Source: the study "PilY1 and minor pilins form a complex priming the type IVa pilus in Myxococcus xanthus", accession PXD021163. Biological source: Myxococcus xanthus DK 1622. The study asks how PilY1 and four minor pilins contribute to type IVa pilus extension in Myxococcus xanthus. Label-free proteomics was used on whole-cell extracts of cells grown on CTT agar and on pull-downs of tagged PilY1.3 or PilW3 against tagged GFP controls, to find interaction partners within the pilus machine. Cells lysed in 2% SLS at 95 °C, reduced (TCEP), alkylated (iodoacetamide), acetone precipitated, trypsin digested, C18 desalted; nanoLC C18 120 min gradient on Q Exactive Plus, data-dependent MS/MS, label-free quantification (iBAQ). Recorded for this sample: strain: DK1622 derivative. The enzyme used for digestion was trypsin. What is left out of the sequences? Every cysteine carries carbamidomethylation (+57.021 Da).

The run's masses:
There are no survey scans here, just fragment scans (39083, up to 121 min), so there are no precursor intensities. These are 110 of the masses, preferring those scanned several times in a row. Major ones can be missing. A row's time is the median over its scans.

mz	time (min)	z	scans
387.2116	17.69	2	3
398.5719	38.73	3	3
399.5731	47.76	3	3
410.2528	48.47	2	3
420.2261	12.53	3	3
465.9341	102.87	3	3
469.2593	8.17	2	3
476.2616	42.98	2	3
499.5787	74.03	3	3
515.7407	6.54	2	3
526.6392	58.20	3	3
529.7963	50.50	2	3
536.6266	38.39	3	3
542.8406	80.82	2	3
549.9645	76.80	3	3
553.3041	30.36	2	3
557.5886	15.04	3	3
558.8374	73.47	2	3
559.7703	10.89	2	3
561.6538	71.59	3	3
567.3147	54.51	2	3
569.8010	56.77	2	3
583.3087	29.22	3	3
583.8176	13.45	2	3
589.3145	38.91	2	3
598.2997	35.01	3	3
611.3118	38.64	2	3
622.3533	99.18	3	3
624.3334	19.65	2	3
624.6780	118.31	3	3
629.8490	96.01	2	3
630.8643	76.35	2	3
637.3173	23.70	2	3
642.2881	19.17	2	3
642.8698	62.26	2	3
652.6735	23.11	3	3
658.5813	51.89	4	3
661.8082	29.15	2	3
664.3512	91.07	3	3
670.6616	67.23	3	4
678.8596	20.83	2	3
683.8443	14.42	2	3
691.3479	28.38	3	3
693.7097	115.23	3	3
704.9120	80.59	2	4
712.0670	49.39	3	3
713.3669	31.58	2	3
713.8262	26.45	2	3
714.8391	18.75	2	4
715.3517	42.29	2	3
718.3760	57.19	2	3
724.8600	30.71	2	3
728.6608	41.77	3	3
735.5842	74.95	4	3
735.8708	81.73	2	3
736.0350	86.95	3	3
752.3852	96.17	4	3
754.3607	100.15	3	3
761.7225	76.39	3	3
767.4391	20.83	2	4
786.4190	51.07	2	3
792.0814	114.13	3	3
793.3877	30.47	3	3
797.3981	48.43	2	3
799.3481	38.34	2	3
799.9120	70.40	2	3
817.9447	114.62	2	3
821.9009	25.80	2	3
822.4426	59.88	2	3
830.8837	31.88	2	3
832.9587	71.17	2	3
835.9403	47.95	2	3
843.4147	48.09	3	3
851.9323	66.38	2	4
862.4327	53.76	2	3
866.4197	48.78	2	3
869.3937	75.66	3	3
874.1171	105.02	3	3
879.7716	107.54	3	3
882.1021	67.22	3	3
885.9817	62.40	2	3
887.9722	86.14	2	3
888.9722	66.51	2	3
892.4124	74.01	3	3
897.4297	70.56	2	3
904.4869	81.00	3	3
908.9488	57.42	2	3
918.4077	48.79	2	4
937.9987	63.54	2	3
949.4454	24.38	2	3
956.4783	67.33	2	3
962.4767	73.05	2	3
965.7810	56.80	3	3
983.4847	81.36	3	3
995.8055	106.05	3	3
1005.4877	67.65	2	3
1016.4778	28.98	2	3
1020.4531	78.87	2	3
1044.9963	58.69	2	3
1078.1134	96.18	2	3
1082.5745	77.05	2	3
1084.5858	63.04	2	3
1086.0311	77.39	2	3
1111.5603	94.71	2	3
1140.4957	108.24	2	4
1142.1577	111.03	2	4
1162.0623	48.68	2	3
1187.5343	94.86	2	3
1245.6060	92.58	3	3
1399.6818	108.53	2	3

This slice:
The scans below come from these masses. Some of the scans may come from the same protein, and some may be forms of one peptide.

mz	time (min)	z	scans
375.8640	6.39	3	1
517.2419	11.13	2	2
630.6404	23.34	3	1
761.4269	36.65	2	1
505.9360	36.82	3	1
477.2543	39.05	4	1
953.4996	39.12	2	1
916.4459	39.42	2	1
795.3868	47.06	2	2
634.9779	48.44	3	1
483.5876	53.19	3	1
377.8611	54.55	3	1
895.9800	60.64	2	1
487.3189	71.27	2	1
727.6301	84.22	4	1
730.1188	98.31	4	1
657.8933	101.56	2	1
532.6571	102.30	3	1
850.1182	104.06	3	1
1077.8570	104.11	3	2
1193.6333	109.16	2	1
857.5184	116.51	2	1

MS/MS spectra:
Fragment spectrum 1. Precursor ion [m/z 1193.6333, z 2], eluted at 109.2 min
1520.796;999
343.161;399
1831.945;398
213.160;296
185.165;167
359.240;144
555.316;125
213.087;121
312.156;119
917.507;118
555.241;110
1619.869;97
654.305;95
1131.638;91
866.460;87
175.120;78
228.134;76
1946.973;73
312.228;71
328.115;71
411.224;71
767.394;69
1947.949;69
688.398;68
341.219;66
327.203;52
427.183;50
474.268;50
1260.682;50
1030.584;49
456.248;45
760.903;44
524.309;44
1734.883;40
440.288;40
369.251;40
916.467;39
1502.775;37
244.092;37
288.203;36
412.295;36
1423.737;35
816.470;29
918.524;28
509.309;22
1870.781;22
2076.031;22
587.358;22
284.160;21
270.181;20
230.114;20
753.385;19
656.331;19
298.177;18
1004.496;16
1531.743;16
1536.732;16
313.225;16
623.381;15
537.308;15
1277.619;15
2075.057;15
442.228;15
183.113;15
Leading candidate: VIVGADPDVPYETLTQTLDAIR, 99%
Explained peaks: 175.120: y1 +R, 288.203: y2 +I, 359.240: y3 +A, 474.268: y4 +D, 587.358: y5 +L, 688.398: y6 +T, 917.507: y8 +TQ, 1030.584: y9 +L, 1131.638: y10 +T, 1260.682: y11 +E, 1423.737: y12 +Y, 1520.796: y13 +P, 760.903: y13^2, 1619.869: y14 +V, 1734.883: y15 +D, 1831.945: y16 +P, 1946.973: y17 +D, 213.160: b2 +VI, 312.228: b3 +V, 369.251: b4 +G, 440.288: b5 +A, 555.316: b6 +D, 767.394: b8 +PD, 866.460: b9 +V, 1502.775: y13-18, 537.308: b6-18, 185.165: a2, 412.295: a5, 213.087: int DP, 228.134: int VGA, 230.114: int TQ, 244.092: int GAD, 270.181: int IVG, 312.156: int PDV, 328.115: int DPD, 341.219: int IVGA, 343.161: int VGAD, 427.183: int DPDV

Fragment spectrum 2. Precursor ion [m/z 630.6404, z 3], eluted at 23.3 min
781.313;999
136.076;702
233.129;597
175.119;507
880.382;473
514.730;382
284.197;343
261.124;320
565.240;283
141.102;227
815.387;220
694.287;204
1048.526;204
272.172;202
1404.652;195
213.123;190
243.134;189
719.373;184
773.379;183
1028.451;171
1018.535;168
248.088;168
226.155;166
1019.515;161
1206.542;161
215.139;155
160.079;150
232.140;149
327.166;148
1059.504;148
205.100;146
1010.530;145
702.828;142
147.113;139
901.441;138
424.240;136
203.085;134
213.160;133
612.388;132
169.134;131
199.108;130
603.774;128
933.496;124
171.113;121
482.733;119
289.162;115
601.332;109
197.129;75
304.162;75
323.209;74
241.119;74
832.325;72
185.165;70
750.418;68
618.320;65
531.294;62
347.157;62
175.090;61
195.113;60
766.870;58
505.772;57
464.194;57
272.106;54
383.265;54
Leading candidate: YPPKPTPTQVSETCER, 99%
Explained peaks: 175.119: y1 +R, 304.162: y2 +E, 464.194: y3 +C, 565.240: y4 +T, 694.287: y5 +E, 781.313: y6 +S, 880.382: y7 +V, 1206.542: y10 +PTQ, 603.774: y10^2, 1404.652: y12 +PT, 702.828: y12^2, 766.870: y13^2 +K, 261.124: b2 +YP, 1010.530: b9, 505.772: b9^2, 233.129: a2, 171.113: int PT-28, 195.113: int PP, 199.108: int PT, 226.155: int PK, 323.209: int PPK, 327.166: int PTQ, 136.076: immonium Y

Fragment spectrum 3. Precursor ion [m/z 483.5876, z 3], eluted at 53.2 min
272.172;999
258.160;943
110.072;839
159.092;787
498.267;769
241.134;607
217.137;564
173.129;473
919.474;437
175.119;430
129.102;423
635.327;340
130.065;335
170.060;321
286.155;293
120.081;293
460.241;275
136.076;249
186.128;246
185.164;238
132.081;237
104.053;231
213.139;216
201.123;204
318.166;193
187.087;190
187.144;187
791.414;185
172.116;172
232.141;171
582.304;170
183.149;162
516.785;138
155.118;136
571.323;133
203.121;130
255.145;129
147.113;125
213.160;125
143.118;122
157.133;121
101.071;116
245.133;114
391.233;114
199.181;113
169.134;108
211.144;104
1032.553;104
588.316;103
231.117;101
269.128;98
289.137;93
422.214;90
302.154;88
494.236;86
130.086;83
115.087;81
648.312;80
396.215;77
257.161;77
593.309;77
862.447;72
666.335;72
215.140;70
Leading candidate: WVMLGAGVHPEPR, 99%
Explained peaks: 175.119: y1 +R, 272.172: y2 +P, 498.267: y4 +PE, 635.327: y5 +H, 318.166: y5^2, 791.414: y7 +GV, 396.215: y7^2, 862.447: y8 +A, 919.474: y9 +G, 460.241: y9^2, 1032.553: y10 +L, 516.785: y10^2, 582.304: y11^2 +M, 286.155: b2 +WV, 255.145: y2-17, 258.160: a2, 203.121: int VM-28, 217.137: int ML-28, 231.117: int VM, 245.133: int ML, 302.154: int MLG, 104.053: immonium M, 110.072: immonium H, 159.092: immonium W

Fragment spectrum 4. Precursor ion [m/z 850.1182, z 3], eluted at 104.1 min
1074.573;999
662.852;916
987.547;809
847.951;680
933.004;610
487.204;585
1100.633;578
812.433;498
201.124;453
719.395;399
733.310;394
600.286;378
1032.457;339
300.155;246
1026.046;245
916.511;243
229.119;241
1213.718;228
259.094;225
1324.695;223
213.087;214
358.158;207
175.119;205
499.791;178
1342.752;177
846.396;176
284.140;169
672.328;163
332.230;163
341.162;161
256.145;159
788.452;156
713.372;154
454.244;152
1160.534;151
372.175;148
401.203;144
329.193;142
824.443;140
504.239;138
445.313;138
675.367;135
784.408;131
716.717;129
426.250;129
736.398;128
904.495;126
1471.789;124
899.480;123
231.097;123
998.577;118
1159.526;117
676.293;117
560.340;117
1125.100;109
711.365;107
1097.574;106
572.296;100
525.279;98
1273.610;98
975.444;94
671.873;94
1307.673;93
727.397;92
Leading candidate: GLETPWGIAWLPGGDALVTERPGR, 99%
Explained peaks: 175.119: y1 +R, 329.193: y3 +PG, 998.577: y9, 499.791: y9^2, 1324.695: y13, 662.852: y13^2, 719.395: y14^2 +L, 812.433: y15^2 +W, 847.951: y16^2 +A, 904.495: y17^2 +I, 933.004: y18^2 +G, 1026.046: y19^2 +W, 1074.573: y20^2 +P, 1125.100: y21^2 +T, 300.155: b3 +GLE, 401.203: b4 +T, 1307.673: y13-17, 341.162: int PWG, 454.244: int PWGI, 525.279: int PWGIA, 711.365: int PWGIAW

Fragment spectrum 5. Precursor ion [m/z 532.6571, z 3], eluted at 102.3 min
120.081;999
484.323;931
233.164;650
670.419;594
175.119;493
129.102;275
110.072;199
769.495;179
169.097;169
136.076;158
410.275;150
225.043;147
Leading candidate: LFPAVGLEVSVPLVR, 90%
Explained peaks: 175.119: y1 +R, 484.323: y4 +PLV, 670.419: y6 +SV, 769.495: y7 +V, 233.164: a2, 169.097: int PA, 120.081: immonium F

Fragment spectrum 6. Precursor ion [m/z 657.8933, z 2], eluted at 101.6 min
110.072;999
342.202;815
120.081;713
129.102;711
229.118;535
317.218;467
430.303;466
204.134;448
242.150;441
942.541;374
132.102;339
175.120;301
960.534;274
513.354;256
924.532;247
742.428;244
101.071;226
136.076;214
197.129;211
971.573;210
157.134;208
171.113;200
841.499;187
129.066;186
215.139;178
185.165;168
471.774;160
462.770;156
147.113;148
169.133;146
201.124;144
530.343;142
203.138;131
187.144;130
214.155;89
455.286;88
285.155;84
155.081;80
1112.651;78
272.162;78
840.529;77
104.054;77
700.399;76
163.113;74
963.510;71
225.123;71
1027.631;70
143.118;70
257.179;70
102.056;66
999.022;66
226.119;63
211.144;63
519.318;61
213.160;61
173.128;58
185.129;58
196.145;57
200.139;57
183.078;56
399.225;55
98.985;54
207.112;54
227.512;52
Leading candidate: RLLFPDVTLGAI, 99%
Explained peaks: 132.102: y1 +I, 203.138: y2 +A, 530.343: b4, 742.428: b6 +PD, 841.499: b7 +V, 942.541: b8 +T, 471.774: b8^2, 1112.651: b10 +LG, 185.129: y2-18, 242.150: y3-18, 924.532: b8-18, 462.770: b8-18^2, 519.318: b9-18^2, 272.162: int TLG, 120.081: immonium F

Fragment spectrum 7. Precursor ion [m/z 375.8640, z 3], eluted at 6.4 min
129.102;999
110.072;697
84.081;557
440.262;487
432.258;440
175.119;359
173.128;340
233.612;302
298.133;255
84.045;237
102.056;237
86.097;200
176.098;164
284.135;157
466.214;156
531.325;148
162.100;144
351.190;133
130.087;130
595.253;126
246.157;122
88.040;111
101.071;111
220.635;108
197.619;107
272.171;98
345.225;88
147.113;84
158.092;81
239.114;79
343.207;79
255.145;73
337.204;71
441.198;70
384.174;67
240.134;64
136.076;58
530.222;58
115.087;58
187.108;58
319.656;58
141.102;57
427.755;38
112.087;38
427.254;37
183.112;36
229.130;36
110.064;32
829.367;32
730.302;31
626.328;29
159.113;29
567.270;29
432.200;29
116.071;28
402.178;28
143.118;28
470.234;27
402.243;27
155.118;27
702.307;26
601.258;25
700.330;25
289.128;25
Leading candidate: RGHDEVSVAR, 99%
Explained peaks: 175.119: y1 +R, 246.157: y2 +A, 345.225: y3 +V, 432.258: y4 +S, 531.325: y5 +V, 351.190: b3 +RGH, 176.098: b3^2, 466.214: b4 +D, 233.612: b4^2, 595.253: b5 +E, 298.133: b5^2, 158.092: y1-17, 229.130: y2-17, 289.128: b5-18^2, 432.200: b8-17^2, 84.045: immonium E-18, 88.040: immonium D, 102.056: immonium E, 110.072: immonium H, 112.087: immonium R-17

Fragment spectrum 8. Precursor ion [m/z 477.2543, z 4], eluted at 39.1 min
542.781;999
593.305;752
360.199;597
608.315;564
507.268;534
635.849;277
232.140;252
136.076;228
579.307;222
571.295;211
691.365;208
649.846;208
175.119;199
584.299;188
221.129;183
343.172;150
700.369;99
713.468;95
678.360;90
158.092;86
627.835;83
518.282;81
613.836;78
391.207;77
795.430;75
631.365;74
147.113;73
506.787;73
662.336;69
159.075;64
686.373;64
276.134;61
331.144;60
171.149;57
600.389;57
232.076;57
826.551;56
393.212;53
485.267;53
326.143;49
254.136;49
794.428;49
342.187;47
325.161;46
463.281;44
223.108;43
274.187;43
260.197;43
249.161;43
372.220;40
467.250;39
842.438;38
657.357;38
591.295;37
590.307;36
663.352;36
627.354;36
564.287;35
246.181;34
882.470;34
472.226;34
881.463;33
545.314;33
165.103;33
Leading candidate: FSRPVRPEDTITFQGR, 99%
Explained peaks: 175.119: y1 +R, 232.140: y2 +G, 360.199: y3 +Q, 507.268: y4 +F, 254.136: y4^2, 608.315: y5 +T, 391.207: b3 +FSR, 372.220: b6^2 +PVR, 485.267: b8^2 +PE, 542.781: b9^2 +D, 593.305: b10^2 +T, 649.846: b11^2 +I, 700.369: b12^2 +T, 467.250: b12^3, 158.092: y1-17, 342.187: y3-18, 343.172: y3-17, 590.307: y5-18, 591.295: y5-17, 584.299: b10-18^2, 691.365: b12-18^2, 276.134: int FQ

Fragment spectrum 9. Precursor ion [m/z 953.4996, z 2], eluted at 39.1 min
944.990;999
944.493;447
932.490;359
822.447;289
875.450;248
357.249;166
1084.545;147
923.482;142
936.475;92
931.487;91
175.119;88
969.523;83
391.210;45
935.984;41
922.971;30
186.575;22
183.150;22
Leading candidate: FSRPVRPEDTITFQGR, 90%
Explained peaks: 175.119: y1 +R, 822.447: y7, 391.210: b3 +FSR, 969.523: b8, 1084.545: b9 +D, 944.493: precursor-18^2, 944.990: precursor-17^2

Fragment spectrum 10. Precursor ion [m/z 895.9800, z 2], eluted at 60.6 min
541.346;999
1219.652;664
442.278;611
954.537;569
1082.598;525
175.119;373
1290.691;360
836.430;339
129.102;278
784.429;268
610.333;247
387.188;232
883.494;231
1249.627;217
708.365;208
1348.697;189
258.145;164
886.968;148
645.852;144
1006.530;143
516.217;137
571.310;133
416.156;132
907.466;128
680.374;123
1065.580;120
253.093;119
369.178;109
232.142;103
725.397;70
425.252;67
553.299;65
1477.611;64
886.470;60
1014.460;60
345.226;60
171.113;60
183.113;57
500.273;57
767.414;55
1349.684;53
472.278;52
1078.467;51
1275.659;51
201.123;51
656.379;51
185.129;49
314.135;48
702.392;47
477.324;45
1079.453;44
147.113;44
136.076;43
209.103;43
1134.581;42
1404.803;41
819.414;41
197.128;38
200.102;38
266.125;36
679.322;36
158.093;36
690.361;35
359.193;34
Leading candidate: SGIELAHQAVQDVPGLR via the M+1 peak, 99%
Explained peaks: 175.119: y1 +R, 345.226: y3 +GL, 442.278: y4 +P, 541.346: y5 +V, 656.379: y6 +D, 784.429: y7 +Q, 883.494: y8 +V, 954.537: y9 +A, 1082.598: y10 +Q, 1219.652: y11 +H, 610.333: y11^2, 1290.691: y12 +A, 645.852: y12^2, 702.392: y13^2 +L, 258.145: b3 +SGI, 387.188: b4 +E, 500.273: b5 +L, 571.310: b6 +A, 708.365: b7 +H, 836.430: b8 +Q, 907.466: b9 +A, 1006.530: b10 +V, 1134.581: b11 +Q, 1249.627: b12 +D, 1348.697: b13 +V, 158.093: y1-17, 425.252: y4-17, 767.414: y7-17, 1065.580: y10-17, 369.178: b4-18, 553.299: b6-18, 690.361: b7-18, 359.193: a4, 472.278: a5, 680.374: a7, 886.470: precursor-18^2, 886.968: precursor-17^2, 171.113: int GI, 185.129: int LA, 197.128: int VP, 200.102: int QA, 209.103: int AH, 266.125: int HQ

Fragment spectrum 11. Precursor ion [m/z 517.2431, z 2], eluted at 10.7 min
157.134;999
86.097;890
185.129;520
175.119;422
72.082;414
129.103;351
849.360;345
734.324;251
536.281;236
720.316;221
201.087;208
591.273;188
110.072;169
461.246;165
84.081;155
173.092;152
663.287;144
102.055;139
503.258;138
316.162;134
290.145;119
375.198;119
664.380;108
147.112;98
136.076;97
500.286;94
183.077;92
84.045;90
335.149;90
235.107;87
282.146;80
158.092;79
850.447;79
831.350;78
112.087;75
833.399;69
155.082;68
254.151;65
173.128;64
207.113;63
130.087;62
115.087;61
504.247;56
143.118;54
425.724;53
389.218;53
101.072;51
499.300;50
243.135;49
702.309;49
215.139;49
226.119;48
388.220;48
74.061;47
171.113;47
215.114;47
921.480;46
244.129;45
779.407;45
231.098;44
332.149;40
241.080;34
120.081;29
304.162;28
Leading candidate: ALEESEAER, 99%
Explained peaks: 175.119: y1 +R, 304.162: y2 +E, 375.198: y3 +A, 504.247: y4 +E, 591.273: y5 +S, 720.316: y6 +E, 849.360: y7 +E, 185.129: b2 +AL, 158.092: y1-17, 702.309: y6-18, 831.350: y7-18, 157.134: a2, 173.092: int EA-28, 183.077: int EA-18, 201.087: int EA, 215.139: int LE-28, 243.135: int LE, 84.045: immonium E-18, 86.097: immonium L/I, 102.055: immonium E, 112.087: immonium R-17

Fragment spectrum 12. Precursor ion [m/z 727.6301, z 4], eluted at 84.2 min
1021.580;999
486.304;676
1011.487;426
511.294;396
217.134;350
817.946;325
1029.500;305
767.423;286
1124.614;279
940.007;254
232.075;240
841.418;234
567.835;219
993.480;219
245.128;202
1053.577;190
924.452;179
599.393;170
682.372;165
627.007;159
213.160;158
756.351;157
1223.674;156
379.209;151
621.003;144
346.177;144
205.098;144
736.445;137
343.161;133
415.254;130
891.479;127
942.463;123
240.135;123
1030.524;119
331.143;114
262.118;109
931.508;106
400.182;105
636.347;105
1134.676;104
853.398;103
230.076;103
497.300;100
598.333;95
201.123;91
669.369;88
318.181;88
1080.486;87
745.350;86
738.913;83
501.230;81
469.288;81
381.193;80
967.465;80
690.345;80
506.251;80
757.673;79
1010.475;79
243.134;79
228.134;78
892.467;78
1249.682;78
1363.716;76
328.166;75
Leading candidate: VIFHTAGDTSPFTGLNDLPSTHLPLTR, 99%
Explained peaks: 486.304: y4, 599.393: y5 +L, 736.445: y6 +H, 1021.580: y9 +PST, 511.294: y9^2, 1134.676: y10 +L, 567.835: y10^2, 1249.682: y11 +D, 1363.716: y12 +N, 682.372: y12^2, 738.913: y13^2 +L, 767.423: y14^2 +G, 817.946: y15^2 +T, 891.479: y16^2 +F, 940.007: y17^2 +P, 627.007: y17^3, 213.160: b2 +VI, 598.333: b5 +FHT, 669.369: b6 +A, 841.418: b8 +GD, 942.463: b9 +T, 1029.500: b10 +S, 924.452: b9-18, 1011.487: b10-18, 506.251: b10-18^2, 217.134: int PF-28, 228.134: int LN, 230.076: int ND, 245.128: int PF, 328.166: int PFT-18, 343.161: int LND, 346.177: int PFT, 400.182: int GLND

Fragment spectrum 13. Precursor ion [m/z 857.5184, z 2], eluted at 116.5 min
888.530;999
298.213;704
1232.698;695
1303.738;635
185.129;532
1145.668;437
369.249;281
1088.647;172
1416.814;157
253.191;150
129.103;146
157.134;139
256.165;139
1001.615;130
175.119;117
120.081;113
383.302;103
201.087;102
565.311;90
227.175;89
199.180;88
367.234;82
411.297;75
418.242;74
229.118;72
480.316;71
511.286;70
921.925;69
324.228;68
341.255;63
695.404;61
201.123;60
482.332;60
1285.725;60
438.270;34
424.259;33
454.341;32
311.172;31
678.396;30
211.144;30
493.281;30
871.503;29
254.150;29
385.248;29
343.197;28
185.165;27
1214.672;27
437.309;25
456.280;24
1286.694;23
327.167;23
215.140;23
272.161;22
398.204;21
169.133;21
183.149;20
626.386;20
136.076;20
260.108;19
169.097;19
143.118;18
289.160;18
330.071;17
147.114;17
Leading candidate: LALLASGSIPLLFSGVR, 99%
Explained peaks: 175.119: y1 +R, 418.242: y4 +SGV, 565.311: y5 +F, 678.396: y6 +L, 888.530: y8 +PL, 1001.615: y9 +I, 1088.647: y10 +S, 1145.668: y11 +G, 1232.698: y12 +S, 1303.738: y13 +A, 1416.814: y14 +L, 185.129: b2 +LA, 298.213: b3 +L, 411.297: b4 +L, 482.332: b5 +A, 626.386: b7 +SG, 871.503: y8-17, 1285.725: y13-18, 695.404: b8-18, 157.134: a2, 383.302: a4, 454.341: a5, 183.149: int IP-28, 199.180: int LL-28, 201.123: int SI, 211.144: int IP, 227.175: int LL, 254.150: int LAS-18, 272.161: int LAS, 324.228: int IPL, 369.249: int ALLA, 437.309: int IPLL, 120.081: immonium F

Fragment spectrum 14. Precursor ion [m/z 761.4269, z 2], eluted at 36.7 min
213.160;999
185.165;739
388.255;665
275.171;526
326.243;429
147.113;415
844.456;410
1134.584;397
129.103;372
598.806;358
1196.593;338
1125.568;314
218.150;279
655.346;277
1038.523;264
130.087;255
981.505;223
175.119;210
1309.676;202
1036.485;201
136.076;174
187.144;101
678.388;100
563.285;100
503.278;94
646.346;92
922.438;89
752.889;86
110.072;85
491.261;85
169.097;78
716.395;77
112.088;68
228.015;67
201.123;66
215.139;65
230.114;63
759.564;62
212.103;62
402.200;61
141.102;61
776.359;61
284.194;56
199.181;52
Leading candidate: VIIASGHGANVDIGAK, 99%
Explained peaks: 147.113: y1 +K, 218.150: y2 +A, 275.171: y3 +G, 388.255: y4 +I, 503.278: y5 +D, 716.395: y7 +NV, 844.456: y9 +GA, 981.505: y10 +H, 491.261: y10^2, 1038.523: y11 +G, 1125.568: y12 +S, 563.285: y12^2, 1196.593: y13 +A, 598.806: y13^2, 1309.676: y14 +I, 655.346: y14^2, 213.160: b2 +VI, 326.243: b3 +I, 678.388: b7, 1134.584: b12, 129.103: y1-18, 130.087: y1-17, 201.123: y2-17, 646.346: y14-18^2, 185.165: a2, 110.072: immonium H

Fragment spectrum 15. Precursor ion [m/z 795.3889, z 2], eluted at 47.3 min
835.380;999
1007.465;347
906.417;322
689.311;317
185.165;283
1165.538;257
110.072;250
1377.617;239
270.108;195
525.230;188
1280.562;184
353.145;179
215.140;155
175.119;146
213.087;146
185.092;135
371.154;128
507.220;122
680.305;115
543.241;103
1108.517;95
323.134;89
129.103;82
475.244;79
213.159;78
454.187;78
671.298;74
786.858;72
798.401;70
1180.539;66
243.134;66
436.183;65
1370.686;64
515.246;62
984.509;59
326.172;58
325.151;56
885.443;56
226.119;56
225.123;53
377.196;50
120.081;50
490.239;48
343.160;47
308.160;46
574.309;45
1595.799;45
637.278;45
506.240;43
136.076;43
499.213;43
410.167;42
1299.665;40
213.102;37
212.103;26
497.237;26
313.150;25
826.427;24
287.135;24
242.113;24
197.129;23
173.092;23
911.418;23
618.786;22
Leading candidate: LVPDGTTAPTMEMAR, 99%
Explained peaks: 175.119: y1 +R, 377.196: y3 +MA, 506.240: y4 +E, 637.278: y5 +M, 835.380: y7 +PT, 906.417: y8 +A, 1007.465: y9 +T, 1108.517: y10 +T, 1165.538: y11 +G, 1280.562: y12 +D, 1377.617: y13 +P, 689.311: y13^2, 213.159: b2 +LV, 680.305: y13-18^2, 185.165: a2, 173.092: int TA, 185.092: int PD-28, 197.129: int VP, 213.087: int PD, 270.108: int PDG, 371.154: int PDGT, 543.241: int PDGTTA

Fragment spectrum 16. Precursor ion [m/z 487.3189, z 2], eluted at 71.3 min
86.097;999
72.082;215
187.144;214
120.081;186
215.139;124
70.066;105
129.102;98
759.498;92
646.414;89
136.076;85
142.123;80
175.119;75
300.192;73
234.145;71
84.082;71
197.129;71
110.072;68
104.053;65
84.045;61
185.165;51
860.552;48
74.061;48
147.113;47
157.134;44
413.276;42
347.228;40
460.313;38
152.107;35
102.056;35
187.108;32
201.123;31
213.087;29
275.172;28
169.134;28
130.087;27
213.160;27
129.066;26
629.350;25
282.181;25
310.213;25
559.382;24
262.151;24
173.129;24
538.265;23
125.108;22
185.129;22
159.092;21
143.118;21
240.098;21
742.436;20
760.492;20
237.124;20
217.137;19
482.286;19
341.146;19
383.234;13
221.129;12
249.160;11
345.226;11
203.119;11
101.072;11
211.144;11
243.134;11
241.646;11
Leading candidate: LTLSVLISK, 99%
Explained peaks: 147.113: y1 +K, 234.145: y2 +S, 347.228: y3 +I, 460.313: y4 +L, 559.382: y5 +V, 646.414: y6 +S, 759.498: y7 +L, 860.552: y8 +T, 215.139: b2 +LT, 129.102: y1-18, 130.087: y1-17, 197.129: b2-18, 310.213: b3-18, 187.144: a2, 173.129: int LS-28, 185.165: int VL-28, 187.108: int SV, 201.123: int LS, 213.160: int VL, 282.181: int LSV-18, 300.192: int LSV, 413.276: int LSVL, 72.082: immonium V, 74.061: immonium T, 84.082: immonium K-17, 86.097: immonium L/I

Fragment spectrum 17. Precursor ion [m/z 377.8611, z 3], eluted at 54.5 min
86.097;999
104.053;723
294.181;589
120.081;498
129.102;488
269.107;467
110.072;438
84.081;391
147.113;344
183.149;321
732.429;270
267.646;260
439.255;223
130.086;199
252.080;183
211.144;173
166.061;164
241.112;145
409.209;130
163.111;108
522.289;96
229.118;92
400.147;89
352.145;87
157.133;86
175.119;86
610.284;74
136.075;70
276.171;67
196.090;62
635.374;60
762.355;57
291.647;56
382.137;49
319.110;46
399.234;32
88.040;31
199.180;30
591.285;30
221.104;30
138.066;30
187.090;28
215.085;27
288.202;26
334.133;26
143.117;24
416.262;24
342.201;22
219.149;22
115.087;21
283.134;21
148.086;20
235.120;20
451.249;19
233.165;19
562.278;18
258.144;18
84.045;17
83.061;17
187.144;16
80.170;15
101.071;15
Leading candidate: MMHPIIDFK, 90%; alternatively MHMPIIDFK, 5%
Two adjacent residues could be the other way round.
Explained peaks for the leading candidate: 147.113: y1 +K, 294.181: y2 +F, 409.209: y3 +D, 522.289: y4 +I, 635.374: y5 +I, 732.429: y6 +P, 400.147: b3 +MMH, 610.284: b5 +PI, 129.102: y1-18, 130.086: y1-17, 276.171: y2-18, 382.137: b3-18, 183.149: int PI-28, 211.144: int PI, 229.118: int ID, 235.120: int HP, 241.112: int MH-28, 269.107: int MH, 342.201: int IID, 439.255: int PIID, 84.081: immonium K-17, 86.097: immonium L/I, 88.040: immonium D, 104.053: immonium M, 110.072: immonium H, 120.081: immonium F

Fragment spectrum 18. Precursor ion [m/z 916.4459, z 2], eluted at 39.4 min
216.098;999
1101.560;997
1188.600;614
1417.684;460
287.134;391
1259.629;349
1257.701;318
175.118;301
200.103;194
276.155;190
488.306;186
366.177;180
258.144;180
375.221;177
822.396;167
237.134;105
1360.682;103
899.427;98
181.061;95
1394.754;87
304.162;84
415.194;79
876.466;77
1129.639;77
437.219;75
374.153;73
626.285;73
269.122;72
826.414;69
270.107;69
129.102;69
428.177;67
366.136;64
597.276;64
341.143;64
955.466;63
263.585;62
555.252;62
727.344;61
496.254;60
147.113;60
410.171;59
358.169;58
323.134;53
Leading candidate: SQAQGTASPQDCILVEK, 99%
Explained peaks: 147.113: y1 +K, 276.155: y2 +E, 375.221: y3 +V, 488.306: y4 +L, 876.466: y7 +DCI, 1101.560: y9 +PQ, 1188.600: y10 +S, 1259.629: y11 +A, 1360.682: y12 +T, 1417.684: y13 +G, 216.098: b2 +SQ, 287.134: b3 +A, 415.194: b4 +Q, 129.102: y1-18, 258.144: y2-18, 269.122: b3-18, 270.107: b3-17, 555.252: b6-18, 626.285: b7-18, 200.103: int QA, 341.143: int PQD, 358.169: int AQGT, 428.177: int SPQD, 727.344: int PQDCIL
Probable co-eluting peptide: VHEAHGAGGPPLIVYTGR (2+), giving 175.118: y1, 237.134: b2, 366.177: b3, 496.254: y4, 1129.639: y11, 1257.701: y13, 1394.754: y14

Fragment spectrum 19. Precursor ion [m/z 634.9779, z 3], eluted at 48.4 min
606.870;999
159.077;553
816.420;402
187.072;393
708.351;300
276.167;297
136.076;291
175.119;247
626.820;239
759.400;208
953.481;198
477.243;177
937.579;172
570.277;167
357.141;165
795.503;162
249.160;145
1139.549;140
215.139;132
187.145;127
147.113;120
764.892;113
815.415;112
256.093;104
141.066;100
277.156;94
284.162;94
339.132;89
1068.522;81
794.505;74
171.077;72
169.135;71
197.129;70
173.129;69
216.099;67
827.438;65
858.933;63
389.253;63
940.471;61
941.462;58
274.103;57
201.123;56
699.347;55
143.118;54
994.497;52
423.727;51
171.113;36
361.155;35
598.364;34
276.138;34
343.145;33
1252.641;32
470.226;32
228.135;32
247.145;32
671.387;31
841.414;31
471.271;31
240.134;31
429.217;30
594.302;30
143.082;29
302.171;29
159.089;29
Leading candidate: DASTLYIADHGPSGETLR, 99%
Explained peaks: 175.119: y1 +R, 389.253: y3 +TL, 759.400: y7, 816.420: y8 +G, 953.481: y9 +H, 477.243: y9^2, 1139.549: y11 +AD, 570.277: y11^2, 1252.641: y12 +I, 626.820: y12^2, 708.351: y13^2 +Y, 764.892: y14^2 +L, 815.415: y15^2 +T, 858.933: y16^2 +S, 187.072: b2 +DA, 274.103: b3 +S, 699.347: y13-18^2, 256.093: b3-18, 357.141: b4-18, 470.226: b5-18, 159.077: a2, 187.145: int TL-28, 197.129: int TL-18, 215.139: int TL, 249.160: int LY-28, 277.156: int LY, 284.162: int STL-18, 302.171: int STL, 136.076: immonium Y

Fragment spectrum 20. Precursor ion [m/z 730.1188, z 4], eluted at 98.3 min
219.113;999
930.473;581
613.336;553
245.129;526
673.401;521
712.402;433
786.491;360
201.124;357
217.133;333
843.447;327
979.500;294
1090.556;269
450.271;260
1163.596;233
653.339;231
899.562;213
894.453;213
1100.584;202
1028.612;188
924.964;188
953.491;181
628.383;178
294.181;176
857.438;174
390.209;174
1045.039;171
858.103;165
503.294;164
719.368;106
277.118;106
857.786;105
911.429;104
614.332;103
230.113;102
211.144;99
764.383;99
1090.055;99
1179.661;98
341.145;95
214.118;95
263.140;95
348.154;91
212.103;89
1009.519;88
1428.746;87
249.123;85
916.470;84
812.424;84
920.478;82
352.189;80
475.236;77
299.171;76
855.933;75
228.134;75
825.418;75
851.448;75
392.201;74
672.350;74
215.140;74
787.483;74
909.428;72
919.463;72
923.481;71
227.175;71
Leading candidate: AFEPFFTTKPEGHGTGLGLSMVYGFVK, 90%
Explained peaks: 450.271: y4, 613.336: y5 +Y, 712.402: y6 +V, 843.447: y7 +M, 930.473: y8 +S, 1100.584: y10 +GL, 1428.746: y14, 924.964: y18^2, 1090.055: y21^2 +TTK, 1163.596: y22^2 +F, 857.438: y24^3 +PF, 219.113: b2 +AF, 348.154: b3 +E, 916.470: y18-17^2, 228.134: int GLG

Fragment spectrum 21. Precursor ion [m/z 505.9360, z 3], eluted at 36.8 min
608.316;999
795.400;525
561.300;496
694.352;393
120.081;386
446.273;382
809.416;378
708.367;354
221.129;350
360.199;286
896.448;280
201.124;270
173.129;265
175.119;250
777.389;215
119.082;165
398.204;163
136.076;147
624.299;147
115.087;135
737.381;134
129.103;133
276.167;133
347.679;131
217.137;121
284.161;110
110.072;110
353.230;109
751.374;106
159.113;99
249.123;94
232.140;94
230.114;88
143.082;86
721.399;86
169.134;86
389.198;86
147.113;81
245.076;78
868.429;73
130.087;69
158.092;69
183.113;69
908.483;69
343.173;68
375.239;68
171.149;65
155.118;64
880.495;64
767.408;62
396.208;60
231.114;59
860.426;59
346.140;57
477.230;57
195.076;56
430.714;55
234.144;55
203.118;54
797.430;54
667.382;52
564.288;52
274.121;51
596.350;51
Compared with scan 8, this peptide measures about 390.20 Da lighter. Recurring here: scan 8's y1, y2, y3 and y5. Moved by the same mass, divided by the ion's charge: that scan's b9^2 to 347.679 (b6^2 here), b10^2 to 398.204 (b7^2 here).
Leading candidate: PVRPEDTITFQGR, 99%
Explained peaks: 175.119: y1 +R, 232.140: y2 +G, 360.199: y3 +Q, 608.316: y5 +TF, 721.399: y6 +I, 353.230: b3 +PVR, 694.352: b6 +PED, 347.679: b6^2, 795.400: b7 +T, 398.204: b7^2, 908.483: b8 +I, 158.092: y1-17, 343.173: y3-17, 777.389: b7-18, 389.198: b7-18^2, 169.134: a2, 767.408: a7, 880.495: a8, 120.081: immonium F

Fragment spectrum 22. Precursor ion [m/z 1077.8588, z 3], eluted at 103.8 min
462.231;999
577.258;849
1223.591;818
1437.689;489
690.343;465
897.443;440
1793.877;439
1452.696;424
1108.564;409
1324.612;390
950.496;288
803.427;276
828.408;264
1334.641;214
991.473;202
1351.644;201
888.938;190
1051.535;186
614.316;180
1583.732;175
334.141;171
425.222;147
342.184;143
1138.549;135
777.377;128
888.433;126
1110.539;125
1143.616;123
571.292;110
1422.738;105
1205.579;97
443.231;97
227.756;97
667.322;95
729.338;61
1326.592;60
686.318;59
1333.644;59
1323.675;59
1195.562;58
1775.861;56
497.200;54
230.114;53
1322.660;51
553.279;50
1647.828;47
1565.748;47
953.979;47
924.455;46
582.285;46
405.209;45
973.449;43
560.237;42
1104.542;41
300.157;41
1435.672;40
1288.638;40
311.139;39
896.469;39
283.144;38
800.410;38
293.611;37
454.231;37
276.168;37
Leading candidate: no reliable match

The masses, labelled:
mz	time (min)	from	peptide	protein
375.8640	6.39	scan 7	RGHDEVSVAR	Dehydrogenase, glucose/sorbosone family (Q1CXL1)
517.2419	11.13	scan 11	ALEESEAER	histidine kinase (Q1D5L4)
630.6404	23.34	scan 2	YPPKPTPTQVSETCER	PNPLA domain-containing protein (Q1D6G8)
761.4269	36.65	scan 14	VIIASGHGANVDIGAK	histidine kinase (Q1D5L4)
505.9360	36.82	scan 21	PVRPEDTITFQGR	MaoC domain protein (Q1D7Z5)
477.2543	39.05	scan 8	FSRPVRPEDTITFQGR	MaoC domain protein (Q1D7Z5)
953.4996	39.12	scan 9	FSRPVRPEDTITFQGR	MaoC domain protein (Q1D7Z5)
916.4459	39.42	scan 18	SQAQGTASPQDCILVEK	Dehydrogenase, glucose/sorbosone family (Q1CXL1)
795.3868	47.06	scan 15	LVPDGTTAPTMEMAR	resA
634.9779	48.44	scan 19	DASTLYIADHGPSGETLR	Dehydrogenase, glucose/sorbosone family (Q1CXL1)
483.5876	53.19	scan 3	WVMLGAGVHPEPR	R3H domain-containing protein (Q1CVG2)
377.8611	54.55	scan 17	MMHPIIDFK	histidine kinase (Q1D5L4)
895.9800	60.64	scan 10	SGIELAHQAVQDVPGLR via the M+1 peak	histidine kinase (Q1D5L4)
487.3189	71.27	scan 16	LTLSVLISK	Biopolymer transporter ExbD (Q1D810)
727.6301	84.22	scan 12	VIFHTAGDTSPFTGLNDLPSTHLPLTR	PNPLA domain-containing protein (Q1D6G8)
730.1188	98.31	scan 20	AFEPFFTTKPEGHGTGLGLSMVYGFVK	histidine kinase (Q1D5L4)
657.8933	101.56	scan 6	RLLFPDVTLGAI	Biopolymer transporter ExbD (Q1D810)
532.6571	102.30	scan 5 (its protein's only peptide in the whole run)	LFPAVGLEVSVPLVR	Outer membrane protein beta-barrel domain-containing protein (Q1D503) (rests on one peptide)
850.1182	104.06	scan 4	GLETPWGIAWLPGGDALVTERPGR	Dehydrogenase, glucose/sorbosone family (Q1CXL1)
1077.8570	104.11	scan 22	not assigned	-
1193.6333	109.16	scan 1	VIVGADPDVPYETLTQTLDAIR	Biopolymer transporter ExbD (Q1D810)
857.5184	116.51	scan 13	LALLASGSIPLLFSGVR	PNPLA domain-containing protein (Q1D6G8)

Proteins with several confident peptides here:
- Scans 1, 6 and 16: 3 peptides of Biopolymer transporter ExbD (MXAN_3004, Q1D810). These scans cover residues 75-83, 133-154 and 162-173 of its 173 residues.
- Scans 2, 12 and 13: 3 peptides of PNPLA domain-containing protein (MXAN_3565, Q1D6G8). These scans cover residues 97-112, 178-204 and 209-225 of its 352 residues.
- Scans 4, 7, 18 and 19: 4 peptides of Dehydrogenase, glucose/sorbosone family (MXAN_6745, Q1CXL1). These scans cover residues 24-40, 58-81 and 238-265 of its 387 residues.
- Scans 8, 9 and 21: 2 peptides of MaoC domain protein (MXAN_3019, Q1D7Z5). These scans cover residues 82-97 of its 131 residues.
- Scans 10, 11, 14, 17 and 20: 5 peptides of histidine kinase (MXAN_3879, Q1D5L4). These scans cover residues 1-9, 325-333, 526-552 and 803-835 of its 862 residues.